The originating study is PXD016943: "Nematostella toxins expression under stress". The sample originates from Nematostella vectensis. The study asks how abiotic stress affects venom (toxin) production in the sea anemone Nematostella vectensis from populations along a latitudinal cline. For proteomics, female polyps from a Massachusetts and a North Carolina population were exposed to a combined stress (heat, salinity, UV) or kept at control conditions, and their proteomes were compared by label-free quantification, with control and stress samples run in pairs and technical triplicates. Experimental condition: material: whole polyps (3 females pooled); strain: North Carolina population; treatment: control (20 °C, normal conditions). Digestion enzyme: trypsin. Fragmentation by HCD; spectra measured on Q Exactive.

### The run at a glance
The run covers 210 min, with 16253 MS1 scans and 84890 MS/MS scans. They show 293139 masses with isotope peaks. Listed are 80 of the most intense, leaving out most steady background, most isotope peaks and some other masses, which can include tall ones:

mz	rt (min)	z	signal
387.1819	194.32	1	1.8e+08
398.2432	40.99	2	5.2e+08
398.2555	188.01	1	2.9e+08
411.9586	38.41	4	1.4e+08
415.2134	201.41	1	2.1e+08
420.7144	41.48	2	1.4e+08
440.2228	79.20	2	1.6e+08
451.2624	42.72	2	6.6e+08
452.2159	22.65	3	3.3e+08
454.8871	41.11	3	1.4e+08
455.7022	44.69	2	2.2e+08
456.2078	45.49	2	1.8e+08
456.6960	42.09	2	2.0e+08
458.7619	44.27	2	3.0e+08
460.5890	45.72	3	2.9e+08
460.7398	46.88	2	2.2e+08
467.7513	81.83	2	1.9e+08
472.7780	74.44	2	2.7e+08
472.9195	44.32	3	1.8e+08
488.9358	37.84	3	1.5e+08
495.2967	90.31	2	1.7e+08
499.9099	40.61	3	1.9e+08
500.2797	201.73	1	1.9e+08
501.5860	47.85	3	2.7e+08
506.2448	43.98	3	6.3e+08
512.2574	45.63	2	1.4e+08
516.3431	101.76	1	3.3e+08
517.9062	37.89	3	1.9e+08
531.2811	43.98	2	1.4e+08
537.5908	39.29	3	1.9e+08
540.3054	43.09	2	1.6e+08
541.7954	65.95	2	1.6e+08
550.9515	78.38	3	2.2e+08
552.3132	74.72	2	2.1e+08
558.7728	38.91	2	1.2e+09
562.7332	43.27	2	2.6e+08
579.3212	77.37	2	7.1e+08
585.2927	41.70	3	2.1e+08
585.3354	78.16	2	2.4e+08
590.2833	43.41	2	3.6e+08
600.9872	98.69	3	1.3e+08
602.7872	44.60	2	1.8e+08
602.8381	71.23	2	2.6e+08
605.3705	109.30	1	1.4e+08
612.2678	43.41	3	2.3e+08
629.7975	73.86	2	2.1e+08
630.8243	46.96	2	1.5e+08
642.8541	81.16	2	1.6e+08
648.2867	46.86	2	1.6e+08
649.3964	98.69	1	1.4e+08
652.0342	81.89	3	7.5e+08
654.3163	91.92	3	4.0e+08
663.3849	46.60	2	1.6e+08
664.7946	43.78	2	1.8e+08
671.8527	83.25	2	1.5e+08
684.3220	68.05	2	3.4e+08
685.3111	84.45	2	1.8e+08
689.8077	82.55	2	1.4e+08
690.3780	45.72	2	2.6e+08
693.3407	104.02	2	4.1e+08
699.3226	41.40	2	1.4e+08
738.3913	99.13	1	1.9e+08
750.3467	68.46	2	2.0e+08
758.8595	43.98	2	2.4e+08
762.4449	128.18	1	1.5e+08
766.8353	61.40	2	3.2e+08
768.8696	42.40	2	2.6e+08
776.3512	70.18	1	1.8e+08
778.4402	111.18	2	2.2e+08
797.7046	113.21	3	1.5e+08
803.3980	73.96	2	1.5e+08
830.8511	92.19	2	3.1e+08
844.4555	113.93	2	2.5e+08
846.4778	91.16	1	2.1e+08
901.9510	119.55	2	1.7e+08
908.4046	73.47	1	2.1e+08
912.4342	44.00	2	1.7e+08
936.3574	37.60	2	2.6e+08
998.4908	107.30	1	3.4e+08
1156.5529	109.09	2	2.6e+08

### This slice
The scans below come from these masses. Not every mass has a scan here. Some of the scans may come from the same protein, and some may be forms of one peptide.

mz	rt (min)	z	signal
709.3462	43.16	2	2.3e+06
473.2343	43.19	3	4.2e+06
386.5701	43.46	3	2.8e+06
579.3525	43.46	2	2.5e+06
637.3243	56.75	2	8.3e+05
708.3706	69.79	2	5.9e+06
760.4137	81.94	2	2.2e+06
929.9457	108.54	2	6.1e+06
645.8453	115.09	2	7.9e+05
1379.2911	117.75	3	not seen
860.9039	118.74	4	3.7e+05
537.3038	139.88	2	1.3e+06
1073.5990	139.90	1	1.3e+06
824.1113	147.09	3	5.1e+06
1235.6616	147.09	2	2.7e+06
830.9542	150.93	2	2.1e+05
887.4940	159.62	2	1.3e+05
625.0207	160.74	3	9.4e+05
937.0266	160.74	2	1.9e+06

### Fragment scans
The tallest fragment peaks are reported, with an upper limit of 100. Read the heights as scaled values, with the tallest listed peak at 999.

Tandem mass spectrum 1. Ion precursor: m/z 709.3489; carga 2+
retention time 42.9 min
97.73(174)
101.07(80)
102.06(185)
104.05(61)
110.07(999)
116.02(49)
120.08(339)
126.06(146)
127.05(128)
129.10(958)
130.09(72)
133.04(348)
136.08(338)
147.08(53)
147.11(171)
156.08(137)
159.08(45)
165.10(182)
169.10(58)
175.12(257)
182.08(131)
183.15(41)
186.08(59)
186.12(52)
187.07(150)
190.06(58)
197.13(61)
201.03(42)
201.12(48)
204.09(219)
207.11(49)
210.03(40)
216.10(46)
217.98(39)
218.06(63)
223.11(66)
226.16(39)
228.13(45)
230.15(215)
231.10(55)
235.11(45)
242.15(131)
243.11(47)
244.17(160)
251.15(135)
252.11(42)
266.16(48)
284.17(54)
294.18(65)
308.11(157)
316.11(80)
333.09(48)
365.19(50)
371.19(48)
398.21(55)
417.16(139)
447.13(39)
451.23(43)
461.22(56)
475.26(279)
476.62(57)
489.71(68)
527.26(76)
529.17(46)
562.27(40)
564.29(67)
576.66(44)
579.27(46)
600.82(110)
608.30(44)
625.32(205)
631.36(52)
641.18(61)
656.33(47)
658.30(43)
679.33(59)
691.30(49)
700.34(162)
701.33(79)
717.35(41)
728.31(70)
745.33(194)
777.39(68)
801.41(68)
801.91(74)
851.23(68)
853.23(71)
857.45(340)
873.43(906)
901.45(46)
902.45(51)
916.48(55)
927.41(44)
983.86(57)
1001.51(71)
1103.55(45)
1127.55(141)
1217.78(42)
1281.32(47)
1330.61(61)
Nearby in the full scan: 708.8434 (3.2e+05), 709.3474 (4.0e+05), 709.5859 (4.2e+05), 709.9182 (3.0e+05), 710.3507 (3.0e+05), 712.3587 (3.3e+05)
Fragment assignments: 102.06: immonium E, 120.08: immonium F, 129.10: y1-18, 130.09: y1-17, 133.04: immonium C(cam), 147.11: y1, 159.08: a2, 187.07: b2, 316.11: b3, 417.16: b4, 461.22: y4, 679.33: y6, 700.34: precursor-18^2, 873.43: y8
Top hit: ADETKPPAFGPC(cam)K (near certain)
From: Fumarylacetoacetase (NEMVEDRAFT_v1g241460, A7RY01)

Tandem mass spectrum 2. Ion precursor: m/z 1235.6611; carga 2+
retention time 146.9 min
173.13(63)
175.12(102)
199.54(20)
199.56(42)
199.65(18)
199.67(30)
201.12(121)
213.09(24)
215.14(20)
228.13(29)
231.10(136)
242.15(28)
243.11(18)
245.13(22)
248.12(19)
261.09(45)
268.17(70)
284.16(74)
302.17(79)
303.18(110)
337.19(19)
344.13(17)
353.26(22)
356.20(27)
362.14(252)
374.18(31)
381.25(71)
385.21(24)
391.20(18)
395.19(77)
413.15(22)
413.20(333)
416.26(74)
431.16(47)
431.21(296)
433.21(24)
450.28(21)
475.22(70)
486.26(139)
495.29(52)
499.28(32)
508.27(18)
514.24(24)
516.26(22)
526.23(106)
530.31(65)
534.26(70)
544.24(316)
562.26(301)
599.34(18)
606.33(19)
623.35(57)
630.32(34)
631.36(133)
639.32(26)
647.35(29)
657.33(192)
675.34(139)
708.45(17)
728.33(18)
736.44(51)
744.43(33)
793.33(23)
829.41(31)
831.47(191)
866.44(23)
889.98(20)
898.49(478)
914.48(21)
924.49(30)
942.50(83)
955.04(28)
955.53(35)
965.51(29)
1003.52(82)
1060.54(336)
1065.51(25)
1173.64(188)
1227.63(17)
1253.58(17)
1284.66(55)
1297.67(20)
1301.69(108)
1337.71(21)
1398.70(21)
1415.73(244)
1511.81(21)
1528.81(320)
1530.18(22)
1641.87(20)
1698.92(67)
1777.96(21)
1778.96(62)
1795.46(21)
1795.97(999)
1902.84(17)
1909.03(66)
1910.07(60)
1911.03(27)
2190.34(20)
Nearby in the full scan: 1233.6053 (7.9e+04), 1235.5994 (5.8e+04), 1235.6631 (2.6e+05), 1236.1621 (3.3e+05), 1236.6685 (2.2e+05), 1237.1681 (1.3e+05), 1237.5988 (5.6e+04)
Fragment assignments: 173.13: a2, 175.12: y1, 201.12: b2, 213.09: int. TE-18, 215.14: int. IT, 228.13: int. LN, 231.10: int. TE, 242.15: int. QL, 243.11: int. NQ, 245.13: int. ML, 261.09: int. EM, 268.17: int. LPG, 284.16: b3-18, 302.17: b3, 303.18: y2, 344.13: int. TEM-18, 356.20: int. LNQ, 362.14: int. TEM, 381.25: int. LPGI, 413.20: b4-18, 416.26: y3, 431.21: b4, 475.22: int. ITEM, 495.29: int. PGILN, 530.31: y4, 534.26: a5, 544.24: b5-18, 562.26: b5, 623.35: int. PGILNQ, 631.36: y5, 647.35: a6, 657.33: b6-18, 675.34: b6, 744.43: y6, 829.41: b8, 831.47: y7, 889.98: y17-17^2, 898.49: y17^2, 924.49: b9-18, 942.50: b9, 955.04: y18^2, 1003.52: y9, 1060.54: y10, 1173.64: y11, 1284.66: y12-17, 1297.67: b12, 1301.69: y12, 1398.70: y13-17, 1415.73: y13, 1511.81: y14-17, 1528.81: y14, 1641.87: y15, 1698.92: y16, 1777.96: y17-18, 1778.96: y17-17, 1795.97: y17, 1909.03: y18
Top hit: SITEMLPGILNQLGGDSLTNLQR (near certain)
From: Transcription factor BTF3 (NEMVEDRAFT_v1g202084, A7RTW0)

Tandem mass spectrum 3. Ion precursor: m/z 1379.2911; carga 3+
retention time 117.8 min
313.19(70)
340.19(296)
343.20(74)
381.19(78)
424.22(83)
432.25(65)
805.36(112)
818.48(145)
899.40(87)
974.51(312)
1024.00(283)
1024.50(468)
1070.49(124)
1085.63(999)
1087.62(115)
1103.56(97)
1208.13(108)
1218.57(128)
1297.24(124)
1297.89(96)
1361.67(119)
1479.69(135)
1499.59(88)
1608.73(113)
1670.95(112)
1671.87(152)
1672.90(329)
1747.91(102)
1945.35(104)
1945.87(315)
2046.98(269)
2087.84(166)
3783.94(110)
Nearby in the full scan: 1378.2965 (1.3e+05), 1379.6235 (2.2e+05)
Fragment assignments: 313.19: int. PSK, 340.19: int. PEL, 432.25: y4, 974.51: y9, 1024.00: y18^2, 1024.50: y18^2 13C, 1070.49: b11, 1103.56: y10, 1218.57: y11, 1297.24: y36^3, 1479.69: y13, 1608.73: y14, 1945.35: y36^2, 1945.87: y36^2 13C, 2046.98: y18, 2087.84: b20
Top hit: FPPPEMGSGAVN(deam)AEDEDDEVPELVENFDEPSKTEGVEK via the M+2 peak (toss-up) / FPPPEMGSGAVNAEDEDDEVPELVENFDEPSKTEGVEK via the M+3 peak (long shot)
Deamidation and a 13C precursor both add about 1 Da.
From: Transcription factor BTF3 (NEMVEDRAFT_v1g202084, A7RTW0), if the peptide is right

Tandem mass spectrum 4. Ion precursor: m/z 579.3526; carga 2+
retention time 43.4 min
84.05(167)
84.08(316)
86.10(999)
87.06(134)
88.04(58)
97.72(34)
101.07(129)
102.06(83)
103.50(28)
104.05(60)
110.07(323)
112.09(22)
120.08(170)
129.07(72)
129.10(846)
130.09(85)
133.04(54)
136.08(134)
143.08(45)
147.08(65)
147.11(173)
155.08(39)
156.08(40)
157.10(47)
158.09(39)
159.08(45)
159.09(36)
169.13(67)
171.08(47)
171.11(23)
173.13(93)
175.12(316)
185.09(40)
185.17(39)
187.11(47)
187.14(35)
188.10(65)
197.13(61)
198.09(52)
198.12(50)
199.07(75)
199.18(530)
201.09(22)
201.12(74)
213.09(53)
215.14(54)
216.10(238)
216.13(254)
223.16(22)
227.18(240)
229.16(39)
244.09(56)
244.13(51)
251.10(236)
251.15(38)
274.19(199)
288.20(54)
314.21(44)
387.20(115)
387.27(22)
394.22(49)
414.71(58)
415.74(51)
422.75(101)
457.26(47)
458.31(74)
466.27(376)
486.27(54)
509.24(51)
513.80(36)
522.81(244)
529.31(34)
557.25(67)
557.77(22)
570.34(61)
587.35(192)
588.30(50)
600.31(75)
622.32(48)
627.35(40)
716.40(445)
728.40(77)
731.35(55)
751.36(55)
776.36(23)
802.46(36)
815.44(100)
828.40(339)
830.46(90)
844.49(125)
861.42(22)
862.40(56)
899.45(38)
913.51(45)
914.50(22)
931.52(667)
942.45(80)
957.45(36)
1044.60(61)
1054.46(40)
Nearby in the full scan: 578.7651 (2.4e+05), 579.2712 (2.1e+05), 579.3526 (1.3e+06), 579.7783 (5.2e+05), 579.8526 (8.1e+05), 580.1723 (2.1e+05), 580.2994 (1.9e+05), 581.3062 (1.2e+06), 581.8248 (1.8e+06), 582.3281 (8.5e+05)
Fragment assignments: 84.05: immonium E-18, 84.08: immonium K-17, 86.10: immonium L/I, 102.06: immonium E, 112.09: immonium R-17, 158.09: y1-17, 171.11: int. AV, 173.13: int. LS-28, 175.12: y1, 198.12: int. SK-18, 199.18: a2, 201.09: int. EA, 201.12: int. LS, 216.13: int. SK, 227.18: b2, 288.20: y2, 314.21: b3, 387.27: y3, 422.75: y7^2, 457.26: y8-18^2, 458.31: y4, 466.27: y8^2, 513.80: y9-18^2, 522.81: y9^2, 570.34: precursor-18^2, 587.35: y5, 716.40: y6, 844.49: y7, 913.51: y8-18, 914.50: y8-17, 931.52: y8
Top hit: ILSKEEAVLR (near certain)
From: Fumarylacetoacetase (NEMVEDRAFT_v1g241460, A7RY01)

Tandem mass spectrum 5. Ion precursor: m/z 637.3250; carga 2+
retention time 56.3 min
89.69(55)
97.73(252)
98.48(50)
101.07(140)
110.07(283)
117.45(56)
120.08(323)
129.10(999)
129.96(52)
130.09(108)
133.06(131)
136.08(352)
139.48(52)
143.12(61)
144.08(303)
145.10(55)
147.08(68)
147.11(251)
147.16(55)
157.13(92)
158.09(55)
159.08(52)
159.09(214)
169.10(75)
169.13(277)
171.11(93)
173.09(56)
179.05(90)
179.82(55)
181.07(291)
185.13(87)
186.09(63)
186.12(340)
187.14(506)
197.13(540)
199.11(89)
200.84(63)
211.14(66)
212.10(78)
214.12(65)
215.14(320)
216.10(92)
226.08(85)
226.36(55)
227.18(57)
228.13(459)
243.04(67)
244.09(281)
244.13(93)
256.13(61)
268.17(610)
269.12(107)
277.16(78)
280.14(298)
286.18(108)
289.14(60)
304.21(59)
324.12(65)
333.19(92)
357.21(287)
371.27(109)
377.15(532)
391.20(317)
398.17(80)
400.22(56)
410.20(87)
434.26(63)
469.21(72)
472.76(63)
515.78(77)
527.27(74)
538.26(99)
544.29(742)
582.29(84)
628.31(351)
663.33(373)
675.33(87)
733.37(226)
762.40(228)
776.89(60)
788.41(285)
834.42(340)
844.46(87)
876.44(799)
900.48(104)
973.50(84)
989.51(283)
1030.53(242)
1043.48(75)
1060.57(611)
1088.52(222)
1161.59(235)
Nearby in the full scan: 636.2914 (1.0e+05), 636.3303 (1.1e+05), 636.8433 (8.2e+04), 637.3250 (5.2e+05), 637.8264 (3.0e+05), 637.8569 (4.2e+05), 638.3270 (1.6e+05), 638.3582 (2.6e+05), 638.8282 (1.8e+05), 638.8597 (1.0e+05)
Fragment assignments: 129.10: y1-18, 130.09: y1-17, 147.11: y1, 159.09: immonium W, 169.10: b2-17, 186.12: b2, 333.19: y2, 398.17: b4-17, 469.21: b5-17, 527.27: y4-17, 544.29: y4, 582.29: b6-17, 628.31: precursor-18^2, 675.33: y5, 788.41: y6, 973.50: y8, 1088.52: y9
Top hit: GKDNALMPNWK (near certain)
From: Fumarylacetoacetase (NEMVEDRAFT_v1g241460, A7RY01)

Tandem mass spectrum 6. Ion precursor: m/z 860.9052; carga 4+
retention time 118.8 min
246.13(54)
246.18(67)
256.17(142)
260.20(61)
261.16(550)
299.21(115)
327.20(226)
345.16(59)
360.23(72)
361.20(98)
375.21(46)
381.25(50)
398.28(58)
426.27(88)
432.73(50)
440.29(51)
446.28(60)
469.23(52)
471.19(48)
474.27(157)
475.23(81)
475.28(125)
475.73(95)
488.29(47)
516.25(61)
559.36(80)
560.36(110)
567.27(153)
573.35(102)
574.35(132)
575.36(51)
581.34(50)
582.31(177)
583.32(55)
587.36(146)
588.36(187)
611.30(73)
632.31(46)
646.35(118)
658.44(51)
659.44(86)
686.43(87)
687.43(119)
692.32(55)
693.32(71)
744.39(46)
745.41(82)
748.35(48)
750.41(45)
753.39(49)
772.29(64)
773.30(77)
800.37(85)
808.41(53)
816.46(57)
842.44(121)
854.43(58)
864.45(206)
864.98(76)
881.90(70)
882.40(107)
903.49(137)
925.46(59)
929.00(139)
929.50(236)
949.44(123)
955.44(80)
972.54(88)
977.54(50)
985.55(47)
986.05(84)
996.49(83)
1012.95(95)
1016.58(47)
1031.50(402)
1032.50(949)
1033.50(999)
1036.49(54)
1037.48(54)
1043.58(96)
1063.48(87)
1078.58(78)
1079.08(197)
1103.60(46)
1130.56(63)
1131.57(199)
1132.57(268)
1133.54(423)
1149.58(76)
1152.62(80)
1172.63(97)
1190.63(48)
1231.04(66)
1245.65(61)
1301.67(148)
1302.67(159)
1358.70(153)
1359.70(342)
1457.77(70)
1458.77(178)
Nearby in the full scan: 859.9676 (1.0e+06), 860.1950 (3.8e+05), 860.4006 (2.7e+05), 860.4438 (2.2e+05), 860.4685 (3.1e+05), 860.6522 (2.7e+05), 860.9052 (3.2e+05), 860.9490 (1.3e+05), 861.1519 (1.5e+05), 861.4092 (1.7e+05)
Fragment assignments: 432.73: b8^2, 469.23: b4, 582.31: b5, 611.30: y5, 750.41: b7, 800.37: y14^2, 864.45: b8, 881.90: y15^2, 882.40: y15^2 13C, 925.46: y8, 955.44: y16^2, 977.54: b9, 996.49: y9, 1012.95: y17^2, 1063.48: y18^2, 1131.57: b11-18, 1132.57: b11-17, 1133.54: y10, 1149.58: b11, 1231.04: y21^2
Top hit: VTMHLPANIGDYTDFYSSEYHATNVGTMFR via the M+3 peak (near certain)
From: Fumarylacetoacetase (NEMVEDRAFT_v1g241460, A7RY01)

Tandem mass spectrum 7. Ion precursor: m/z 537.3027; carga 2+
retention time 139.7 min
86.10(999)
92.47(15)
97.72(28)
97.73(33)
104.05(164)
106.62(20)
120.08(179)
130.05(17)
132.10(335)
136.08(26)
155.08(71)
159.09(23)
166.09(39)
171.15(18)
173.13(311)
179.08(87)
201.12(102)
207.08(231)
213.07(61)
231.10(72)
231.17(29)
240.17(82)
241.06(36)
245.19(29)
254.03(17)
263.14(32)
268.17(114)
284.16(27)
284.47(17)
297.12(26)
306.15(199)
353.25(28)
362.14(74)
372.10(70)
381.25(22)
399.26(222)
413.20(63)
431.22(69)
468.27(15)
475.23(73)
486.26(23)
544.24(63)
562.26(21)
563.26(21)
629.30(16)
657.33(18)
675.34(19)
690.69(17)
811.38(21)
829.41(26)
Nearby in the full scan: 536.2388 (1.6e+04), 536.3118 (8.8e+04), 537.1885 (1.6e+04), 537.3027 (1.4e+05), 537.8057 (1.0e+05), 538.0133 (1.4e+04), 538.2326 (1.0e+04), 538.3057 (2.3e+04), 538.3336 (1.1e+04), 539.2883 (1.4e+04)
Against scan 2, this peptide measures about 1396.72 Da lighter. Shared peaks include that scan's b2, b4, b5, b6 and b8. Shifted by that mass: that scan's y17 to 399.26 (y4 here).
Fragment assignments: 86.10: immonium L/I, 104.05: immonium M, 132.10: y1, 155.08: int. PG, 173.13: a2, 201.12: b2, 231.10: int. TE, 245.19: y2, 268.17: int. LPG, 284.16: b3-18, 362.14: int. TEM, 381.25: y4-18, 399.26: y4, 413.20: b4-18, 431.22: b4, 475.23: int. ITEM, 544.24: b5-18, 562.26: b5, 657.33: b6-18, 675.34: b6, 829.41: b8
Top hit: SITEMLPGIL (near certain)
From: Transcription factor BTF3 (NEMVEDRAFT_v1g202084, A7RTW0)

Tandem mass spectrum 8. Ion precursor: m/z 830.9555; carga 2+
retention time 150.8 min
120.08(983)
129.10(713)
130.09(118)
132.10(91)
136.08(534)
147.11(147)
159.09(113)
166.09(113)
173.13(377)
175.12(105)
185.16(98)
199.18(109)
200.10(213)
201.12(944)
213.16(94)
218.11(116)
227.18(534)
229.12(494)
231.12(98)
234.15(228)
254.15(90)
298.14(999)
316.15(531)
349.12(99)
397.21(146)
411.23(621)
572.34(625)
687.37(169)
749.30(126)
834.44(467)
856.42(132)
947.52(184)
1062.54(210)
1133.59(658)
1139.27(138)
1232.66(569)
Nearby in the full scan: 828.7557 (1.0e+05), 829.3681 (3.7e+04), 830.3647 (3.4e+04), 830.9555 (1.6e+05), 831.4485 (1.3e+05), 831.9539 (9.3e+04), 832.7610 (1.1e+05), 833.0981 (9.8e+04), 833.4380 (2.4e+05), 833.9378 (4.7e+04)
Fragment assignments: 120.08: immonium F, 129.10: y1-18, 130.09: y1-17, 147.11: y1, 185.16: int. IV-28, 201.12: a2, 213.16: int. IV, 229.12: b2, 234.15: y2, 298.14: b3-18, 316.15: b3, 411.23: b4-18, 572.34: y6, 687.37: y7, 834.44: y8, 947.52: y9, 1062.54: y10, 1133.59: y11, 1232.66: y12
Top hit: DLSIVADLFDGPALSK (very likely)
From: Fumarylacetoacetase (NEMVEDRAFT_v1g241460, A7RY01)

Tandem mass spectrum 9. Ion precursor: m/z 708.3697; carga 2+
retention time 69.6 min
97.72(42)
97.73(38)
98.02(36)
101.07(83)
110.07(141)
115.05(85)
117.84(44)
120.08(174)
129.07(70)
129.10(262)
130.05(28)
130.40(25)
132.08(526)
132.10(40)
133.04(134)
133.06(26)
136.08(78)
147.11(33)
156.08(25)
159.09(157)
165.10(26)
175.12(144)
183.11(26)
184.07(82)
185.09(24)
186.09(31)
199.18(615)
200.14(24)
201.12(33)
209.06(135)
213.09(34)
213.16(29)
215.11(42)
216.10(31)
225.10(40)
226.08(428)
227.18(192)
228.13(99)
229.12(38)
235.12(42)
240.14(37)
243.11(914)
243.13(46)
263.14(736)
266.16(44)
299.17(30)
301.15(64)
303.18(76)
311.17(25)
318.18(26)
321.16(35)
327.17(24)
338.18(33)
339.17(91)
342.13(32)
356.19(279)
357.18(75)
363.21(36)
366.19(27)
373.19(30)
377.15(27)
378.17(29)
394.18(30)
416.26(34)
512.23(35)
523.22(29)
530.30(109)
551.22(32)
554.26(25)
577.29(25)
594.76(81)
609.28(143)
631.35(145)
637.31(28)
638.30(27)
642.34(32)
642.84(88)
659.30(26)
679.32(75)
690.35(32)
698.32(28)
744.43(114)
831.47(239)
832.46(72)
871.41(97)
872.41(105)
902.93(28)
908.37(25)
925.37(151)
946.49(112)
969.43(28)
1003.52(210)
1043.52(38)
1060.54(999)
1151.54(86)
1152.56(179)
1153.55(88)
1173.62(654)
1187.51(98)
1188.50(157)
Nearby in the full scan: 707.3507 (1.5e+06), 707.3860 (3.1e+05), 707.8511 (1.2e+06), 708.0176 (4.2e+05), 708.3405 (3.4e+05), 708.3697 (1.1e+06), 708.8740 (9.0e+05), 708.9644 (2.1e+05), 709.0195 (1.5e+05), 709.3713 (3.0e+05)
Compared with scan 2, this peptide measures about 1054.58 Da lighter. Shared peaks include that scan's y2, y3, y4, y5, y7, y9, y10 and y11.
Fragment assignments: 101.07: immonium Q, 115.05: int. GG, 175.12: y1, 183.11: int. SL-18, 200.14: int. NL-28, 201.12: int. SL, 215.11: a2, 216.10: int. TN, 225.10: b2-18, 226.08: b2-17, 228.13: int. NL, 243.11: b2, 299.17: int. QLG, 303.18: y2, 338.18: b3-18, 339.17: b3-17, 356.19: b3, 416.26: y3, 530.30: y4, 631.35: y5, 642.34: y12-18^2, 831.47: y7, 946.49: y8, 1003.52: y9, 1043.52: y10-17, 1060.54: y10, 1173.62: y11
Top hit: NQLGGDSLTNLQR (near certain)
From: Transcription factor BTF3 (NEMVEDRAFT_v1g202084, A7RTW0)

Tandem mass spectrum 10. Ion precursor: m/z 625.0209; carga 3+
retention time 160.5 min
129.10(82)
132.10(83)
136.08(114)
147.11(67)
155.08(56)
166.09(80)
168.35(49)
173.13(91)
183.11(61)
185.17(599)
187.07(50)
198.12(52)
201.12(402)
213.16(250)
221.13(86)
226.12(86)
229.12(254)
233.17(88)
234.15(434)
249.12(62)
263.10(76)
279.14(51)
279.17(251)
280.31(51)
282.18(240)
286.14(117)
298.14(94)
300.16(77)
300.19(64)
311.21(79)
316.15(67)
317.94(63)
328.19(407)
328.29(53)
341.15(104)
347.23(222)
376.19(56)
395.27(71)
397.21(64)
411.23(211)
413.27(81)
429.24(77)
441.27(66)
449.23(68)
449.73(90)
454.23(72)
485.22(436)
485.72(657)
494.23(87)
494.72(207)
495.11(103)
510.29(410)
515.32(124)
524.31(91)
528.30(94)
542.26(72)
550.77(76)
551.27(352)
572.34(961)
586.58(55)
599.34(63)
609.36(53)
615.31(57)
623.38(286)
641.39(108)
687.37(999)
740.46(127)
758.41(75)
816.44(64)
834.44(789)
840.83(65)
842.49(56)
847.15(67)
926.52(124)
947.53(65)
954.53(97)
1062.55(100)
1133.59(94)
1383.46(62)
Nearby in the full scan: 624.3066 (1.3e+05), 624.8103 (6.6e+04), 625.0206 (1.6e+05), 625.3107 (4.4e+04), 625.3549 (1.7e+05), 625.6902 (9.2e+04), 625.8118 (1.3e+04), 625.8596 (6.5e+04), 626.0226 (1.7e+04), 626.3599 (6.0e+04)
Against scan 8, the neutral mass is about 212.14 Da heavier. Shared peaks include that scan's y1, y2, y6, y7, y8, y9, y10 and y11. Shifted by that mass: that scan's b2 to 441.27 (b4 here), b3 to 528.30 (b5 here).
Fragment assignments: 129.10: y1-18, 147.11: y1, 155.08: int. GP, 185.17: a2, 187.07: int. AD, 201.12: y4-17^2, 213.16: b2, 226.12: int. GPA, 229.12: int. LD, 234.15: y2, 263.10: int. FD, 282.18: int. PAL, 286.14: int. VAD, 298.14: int. DLS-18, 300.16: int. ADL, 300.19: a3, 316.15: int. DLS, 328.19: b3, 341.15: int. DGPA, 347.23: y3, 376.19: int. DLF, 429.24: int. LDLS, 441.27: b4, 510.29: b5-18, 515.32: y5, 528.30: b5, 572.34: y6, 623.38: b6-18, 641.39: b6, 687.37: y7, 740.46: b7, 816.44: y8-18, 834.44: y8, 926.52: b9, 947.53: y9, 1062.55: y10, 1133.59: y11
Top hit: VLDLSIVADLFDGPALSK (near certain)
From: Fumarylacetoacetase (NEMVEDRAFT_v1g241460, A7RY01)

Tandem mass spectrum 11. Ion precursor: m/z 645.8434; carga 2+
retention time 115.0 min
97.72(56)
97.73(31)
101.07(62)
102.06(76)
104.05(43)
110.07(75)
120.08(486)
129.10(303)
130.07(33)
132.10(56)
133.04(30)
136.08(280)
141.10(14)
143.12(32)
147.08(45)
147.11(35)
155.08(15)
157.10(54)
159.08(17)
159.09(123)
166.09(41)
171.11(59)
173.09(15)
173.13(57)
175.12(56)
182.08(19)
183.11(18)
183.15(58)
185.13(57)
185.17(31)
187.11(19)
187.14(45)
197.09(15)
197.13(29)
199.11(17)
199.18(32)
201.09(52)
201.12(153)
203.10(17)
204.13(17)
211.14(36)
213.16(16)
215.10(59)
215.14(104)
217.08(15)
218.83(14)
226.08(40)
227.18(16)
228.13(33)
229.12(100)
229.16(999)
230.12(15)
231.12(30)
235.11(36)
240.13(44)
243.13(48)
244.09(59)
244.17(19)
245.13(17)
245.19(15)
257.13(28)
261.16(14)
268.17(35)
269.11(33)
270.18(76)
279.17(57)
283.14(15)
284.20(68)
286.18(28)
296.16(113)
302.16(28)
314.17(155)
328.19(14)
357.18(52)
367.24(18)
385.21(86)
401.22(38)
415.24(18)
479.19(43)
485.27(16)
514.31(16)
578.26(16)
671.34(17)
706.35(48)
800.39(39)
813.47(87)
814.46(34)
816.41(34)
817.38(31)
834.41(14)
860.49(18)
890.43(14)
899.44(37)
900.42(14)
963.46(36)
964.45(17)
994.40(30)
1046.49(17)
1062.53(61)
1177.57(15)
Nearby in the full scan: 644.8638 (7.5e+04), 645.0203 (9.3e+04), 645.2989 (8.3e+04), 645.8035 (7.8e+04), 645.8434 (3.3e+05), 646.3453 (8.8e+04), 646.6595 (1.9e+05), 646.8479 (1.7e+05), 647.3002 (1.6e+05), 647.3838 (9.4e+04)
Fragment assignments: 101.07: immonium Q, 102.06: immonium E, 132.10: y1, 136.08: immonium Y, 159.09: immonium W, 201.12: a2, 211.14: y2-18, 229.12: b2, 229.16: y2, 357.18: b3, 479.19: int. WEY, 485.27: b4, 800.39: b6, 963.46: b7, 1062.53: b8
Top hit: DIQKWEYVPL (near certain)
From: Fumarylacetoacetase (NEMVEDRAFT_v1g241460, A7RY01)

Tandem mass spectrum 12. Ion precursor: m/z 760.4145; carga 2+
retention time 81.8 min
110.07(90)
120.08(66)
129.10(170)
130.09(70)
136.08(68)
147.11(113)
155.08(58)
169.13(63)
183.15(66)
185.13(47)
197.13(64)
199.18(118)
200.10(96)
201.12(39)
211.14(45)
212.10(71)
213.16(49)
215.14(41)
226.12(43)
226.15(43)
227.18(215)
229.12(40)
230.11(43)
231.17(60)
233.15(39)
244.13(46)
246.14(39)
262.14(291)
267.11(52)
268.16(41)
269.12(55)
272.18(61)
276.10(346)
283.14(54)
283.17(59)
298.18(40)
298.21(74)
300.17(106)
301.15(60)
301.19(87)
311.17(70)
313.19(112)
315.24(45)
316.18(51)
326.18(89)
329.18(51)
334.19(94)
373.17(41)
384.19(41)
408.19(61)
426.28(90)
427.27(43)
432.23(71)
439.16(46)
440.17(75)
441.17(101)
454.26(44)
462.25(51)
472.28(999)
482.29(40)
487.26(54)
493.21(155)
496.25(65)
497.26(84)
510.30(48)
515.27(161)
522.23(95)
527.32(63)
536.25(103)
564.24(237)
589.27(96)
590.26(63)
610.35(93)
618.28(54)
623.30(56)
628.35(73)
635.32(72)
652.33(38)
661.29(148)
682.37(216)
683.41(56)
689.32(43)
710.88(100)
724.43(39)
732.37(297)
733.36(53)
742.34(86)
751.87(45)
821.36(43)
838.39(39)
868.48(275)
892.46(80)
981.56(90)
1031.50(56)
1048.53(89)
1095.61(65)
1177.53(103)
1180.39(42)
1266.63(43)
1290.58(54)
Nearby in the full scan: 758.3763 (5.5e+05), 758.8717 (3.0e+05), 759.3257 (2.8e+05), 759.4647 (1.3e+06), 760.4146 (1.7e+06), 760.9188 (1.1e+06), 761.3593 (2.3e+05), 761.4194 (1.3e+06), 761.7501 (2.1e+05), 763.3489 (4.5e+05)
Fragment assignments: 129.10: a2, 130.09: y1-17, 147.11: y1, 212.10: int. GPG, 226.15: a3, 244.13: y2-18, 262.14: y2, 269.12: int. PGN, 311.17: b4, 408.19: b5-17, 454.26: y4-18, 472.28: y4, 496.25: int. PGNNL, 522.23: b6-17, 635.32: b7-17, 652.33: b7, 682.37: y13^2, 710.88: y14^2, 868.48: y8, 981.56: y9, 1048.53: b11, 1095.61: y10
Top hit: VGPGNNLGEPIPIDK (near certain)
From: Fumarylacetoacetase (NEMVEDRAFT_v1g241460, A7RY01)

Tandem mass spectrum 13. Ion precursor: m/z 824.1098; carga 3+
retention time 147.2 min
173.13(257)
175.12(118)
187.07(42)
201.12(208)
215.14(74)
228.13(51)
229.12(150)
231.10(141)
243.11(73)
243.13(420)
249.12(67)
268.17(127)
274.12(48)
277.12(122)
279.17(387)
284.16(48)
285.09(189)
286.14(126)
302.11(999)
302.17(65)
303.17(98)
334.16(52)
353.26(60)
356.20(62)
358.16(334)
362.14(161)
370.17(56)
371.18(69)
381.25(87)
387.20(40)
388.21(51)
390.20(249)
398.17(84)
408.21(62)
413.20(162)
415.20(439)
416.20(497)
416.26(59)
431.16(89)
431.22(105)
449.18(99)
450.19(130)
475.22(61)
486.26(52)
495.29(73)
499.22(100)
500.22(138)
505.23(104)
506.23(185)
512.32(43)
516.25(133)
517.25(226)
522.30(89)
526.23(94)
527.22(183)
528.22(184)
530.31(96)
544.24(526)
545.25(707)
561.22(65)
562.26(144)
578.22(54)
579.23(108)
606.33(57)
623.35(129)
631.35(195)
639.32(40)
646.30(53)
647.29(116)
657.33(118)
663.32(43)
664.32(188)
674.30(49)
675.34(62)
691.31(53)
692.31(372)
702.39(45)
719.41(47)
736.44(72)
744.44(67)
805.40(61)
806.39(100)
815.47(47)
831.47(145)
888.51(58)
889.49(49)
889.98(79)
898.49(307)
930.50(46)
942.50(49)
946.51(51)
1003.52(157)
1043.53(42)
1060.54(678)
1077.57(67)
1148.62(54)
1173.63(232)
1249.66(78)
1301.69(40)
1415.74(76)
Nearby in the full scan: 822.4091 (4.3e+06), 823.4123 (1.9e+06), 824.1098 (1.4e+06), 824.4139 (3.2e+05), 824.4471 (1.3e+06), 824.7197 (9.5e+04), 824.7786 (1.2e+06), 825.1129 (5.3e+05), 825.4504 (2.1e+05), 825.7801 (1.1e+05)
Same neutral mass as scan 2, at another charge and at about the same time. The peaks in common include that scan's y6, y7, y9, y10, y11, y12, y13 and y17^2.
Fragment assignments: 173.13: a2, 175.12: y1, 201.12: b2, 228.13: int. LGG, 268.17: int. LPG, 284.16: b3-18, 302.17: b3, 356.20: int. LNQ, 362.14: int. TEM, 381.25: int. LPGI, 413.20: b4-18, 416.26: y3, 431.22: b4, 475.22: int. ITEM, 530.31: y4, 544.24: b5-18, 562.26: b5, 623.35: int. PGILNQ, 631.35: y5, 657.33: b6-18, 675.34: b6, 744.44: y6, 831.47: y7, 889.49: y17-18^2, 889.98: y17-17^2, 898.49: y17^2, 942.50: b9, 946.51: y8, 1003.52: y9, 1043.53: y10-17, 1060.54: y10, 1173.63: y11, 1301.69: y12, 1415.74: y13
Top hit: SITEMLPGILNQLGGDSLTNLQR (near certain)
From: Transcription factor BTF3 (NEMVEDRAFT_v1g202084, A7RTW0)

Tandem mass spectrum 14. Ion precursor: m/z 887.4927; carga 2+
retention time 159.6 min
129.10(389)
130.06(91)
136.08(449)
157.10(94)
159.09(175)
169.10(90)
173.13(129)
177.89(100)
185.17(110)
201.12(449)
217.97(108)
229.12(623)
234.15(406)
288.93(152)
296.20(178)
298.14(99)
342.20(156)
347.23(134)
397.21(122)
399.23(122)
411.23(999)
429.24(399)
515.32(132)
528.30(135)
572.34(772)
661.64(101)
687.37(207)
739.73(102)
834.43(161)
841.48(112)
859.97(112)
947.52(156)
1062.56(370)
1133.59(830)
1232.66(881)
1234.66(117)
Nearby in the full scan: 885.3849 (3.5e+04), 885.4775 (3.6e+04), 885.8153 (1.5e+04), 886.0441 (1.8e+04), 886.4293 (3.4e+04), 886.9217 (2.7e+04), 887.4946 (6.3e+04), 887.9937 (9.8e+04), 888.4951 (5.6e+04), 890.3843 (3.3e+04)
Compared with scan 10, this peptide measures about 99.07 Da lighter. Shared peaks include that scan's y3, y5, y6, y7, y8, y9, y10 and y11. Moved by the same mass: scan 10's b3 to 229.12 (b2 here), b4 to 342.20 (b3 here), b5 to 429.24 (b4 here).
Fragment assignments: 129.10: y1-18, 169.10: int. PA, 201.12: a2, 229.12: b2, 234.15: y2, 342.20: b3, 347.23: y3, 399.23: int. IVAD, 411.23: b4-18, 429.24: b4, 515.32: y5, 572.34: y6, 687.37: y7, 834.43: y8, 947.52: y9, 1062.56: y10, 1133.59: y11, 1232.66: y12
Top hit: LDLSIVADLFDGPALSK (near certain)
From: Fumarylacetoacetase (NEMVEDRAFT_v1g241460, A7RY01)

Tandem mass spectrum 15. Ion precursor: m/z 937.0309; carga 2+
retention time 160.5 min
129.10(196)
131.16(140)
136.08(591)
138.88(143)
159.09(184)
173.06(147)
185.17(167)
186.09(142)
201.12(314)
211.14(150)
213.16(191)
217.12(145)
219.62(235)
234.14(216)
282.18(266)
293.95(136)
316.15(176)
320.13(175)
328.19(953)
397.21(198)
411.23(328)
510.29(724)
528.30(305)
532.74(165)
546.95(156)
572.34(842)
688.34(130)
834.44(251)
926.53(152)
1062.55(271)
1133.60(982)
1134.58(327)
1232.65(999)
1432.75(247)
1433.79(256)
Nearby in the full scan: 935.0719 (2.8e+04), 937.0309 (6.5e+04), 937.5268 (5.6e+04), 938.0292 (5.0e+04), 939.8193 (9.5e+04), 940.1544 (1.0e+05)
The same neutral mass as scan 10, in a different charge state and at about the same time. The peaks in common include that scan's b3, b5, b9, y2, y6, y8, y10 and y11.
Fragment assignments: 129.10: y1-18, 173.06: int. DG, 185.17: a2, 201.12: int. LS, 213.16: b2, 217.12: y2-17, 234.14: y2, 282.18: int. PAL, 316.15: int. DLS, 320.13: int. FDG, 328.19: b3, 510.29: b5-18, 528.30: b5, 572.34: y6, 834.44: y8, 926.53: b9, 1062.55: y10, 1133.60: y11, 1232.65: y12, 1432.75: y14
Top hit: VLDLSIVADLFDGPALSK (near certain)
From: Fumarylacetoacetase (NEMVEDRAFT_v1g241460, A7RY01)

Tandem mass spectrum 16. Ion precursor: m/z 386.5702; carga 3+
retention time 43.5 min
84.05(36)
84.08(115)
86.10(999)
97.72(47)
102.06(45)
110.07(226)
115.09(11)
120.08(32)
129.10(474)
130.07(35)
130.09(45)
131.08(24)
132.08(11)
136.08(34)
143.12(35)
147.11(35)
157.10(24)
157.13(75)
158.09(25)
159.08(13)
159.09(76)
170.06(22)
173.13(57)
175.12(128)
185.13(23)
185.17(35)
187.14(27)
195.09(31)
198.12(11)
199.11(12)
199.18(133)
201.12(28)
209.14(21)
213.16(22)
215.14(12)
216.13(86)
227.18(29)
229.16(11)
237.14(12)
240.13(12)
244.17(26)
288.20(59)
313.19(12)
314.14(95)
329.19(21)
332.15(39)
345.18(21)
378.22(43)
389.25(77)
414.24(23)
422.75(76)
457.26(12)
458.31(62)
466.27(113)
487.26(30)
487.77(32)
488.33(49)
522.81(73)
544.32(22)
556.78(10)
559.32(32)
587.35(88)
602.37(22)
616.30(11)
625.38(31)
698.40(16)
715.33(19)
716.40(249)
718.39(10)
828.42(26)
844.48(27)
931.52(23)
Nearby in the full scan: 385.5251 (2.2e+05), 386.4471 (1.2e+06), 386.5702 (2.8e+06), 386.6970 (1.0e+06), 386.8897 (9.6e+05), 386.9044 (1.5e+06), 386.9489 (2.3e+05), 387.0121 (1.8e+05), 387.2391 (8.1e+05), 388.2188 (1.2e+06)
Same neutral mass as scan 4, in a different charge state and at about the same time. The peaks in common include scan 4's y4, y5, y6, y7, y7^2, y8, y8^2 and y9^2.
Fragment assignments: 84.05: immonium E-18, 84.08: immonium K-17, 86.10: immonium L/I, 102.06: immonium E, 158.09: y1-17, 173.13: int. LS-28, 175.12: y1, 185.17: int. VL-28, 198.12: int. SK-18, 199.18: a2, 201.12: int. LS, 213.16: int. VL, 216.13: int. SK, 227.18: b2, 288.20: y2, 345.18: int. SKE, 414.24: y7-17^2, 422.75: y7^2, 457.26: y8-18^2, 458.31: y4, 466.27: y8^2, 522.81: y9^2, 587.35: y5, 716.40: y6, 844.48: y7, 931.52: y8
Top hit: ILSKEEAVLR (near certain)
From: Fumarylacetoacetase (NEMVEDRAFT_v1g241460, A7RY01)

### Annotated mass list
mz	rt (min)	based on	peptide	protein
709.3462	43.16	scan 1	ADETKPPAFGPC(cam)K	Fumarylacetoacetase (A7RY01)
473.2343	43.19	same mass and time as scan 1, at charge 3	ADETKPPAFGPC(cam)K	Fumarylacetoacetase (A7RY01)
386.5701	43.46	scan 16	ILSKEEAVLR	Fumarylacetoacetase (A7RY01)
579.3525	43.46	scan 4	ILSKEEAVLR	Fumarylacetoacetase (A7RY01)
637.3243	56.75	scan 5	GKDNALMPNWK	Fumarylacetoacetase (A7RY01)
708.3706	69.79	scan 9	NQLGGDSLTNLQR	Transcription factor BTF3 (A7RTW0)
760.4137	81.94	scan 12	VGPGNNLGEPIPIDK	Fumarylacetoacetase (A7RY01)
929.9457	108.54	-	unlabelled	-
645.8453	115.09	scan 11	DIQKWEYVPL	Fumarylacetoacetase (A7RY01)
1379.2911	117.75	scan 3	FPPPEMGSGAVN(deam)AEDEDDEVPELVENFDEPSKTEGVEK via the M+2 peak (uncertain)	Transcription factor BTF3 (A7RTW0), if the peptide is right
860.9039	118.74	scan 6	VTMHLPANIGDYTDFYSSEYHATNVGTMFR via the M+3 peak	Fumarylacetoacetase (A7RY01)
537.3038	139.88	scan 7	SITEMLPGIL	Transcription factor BTF3 (A7RTW0)
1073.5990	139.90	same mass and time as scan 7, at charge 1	SITEMLPGIL	Transcription factor BTF3 (A7RTW0)
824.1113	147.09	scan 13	SITEMLPGILNQLGGDSLTNLQR	Transcription factor BTF3 (A7RTW0)
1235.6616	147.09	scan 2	SITEMLPGILNQLGGDSLTNLQR	Transcription factor BTF3 (A7RTW0)
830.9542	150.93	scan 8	DLSIVADLFDGPALSK	Fumarylacetoacetase (A7RY01)
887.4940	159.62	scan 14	LDLSIVADLFDGPALSK	Fumarylacetoacetase (A7RY01)
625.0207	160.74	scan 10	VLDLSIVADLFDGPALSK	Fumarylacetoacetase (A7RY01)
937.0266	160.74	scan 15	VLDLSIVADLFDGPALSK	Fumarylacetoacetase (A7RY01)

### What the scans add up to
- Scans 1, 4, 5, 6, 8, 10, 11, 12, 14, 15 and 16: 9 peptides of Fumarylacetoacetase (NEMVEDRAFT_v1g241460, A7RY01). These scans cover residues 40-57, 88-97, 113-153, 182-194, 206-220 and 238-247 of its 418 residues.
- Scans 2, 7, 9 and 13: 3 peptides of Transcription factor BTF3 (NEMVEDRAFT_v1g202084, A7RTW0). These scans cover residues 93-115 of its 165 residues. Scan 3 may belong here too.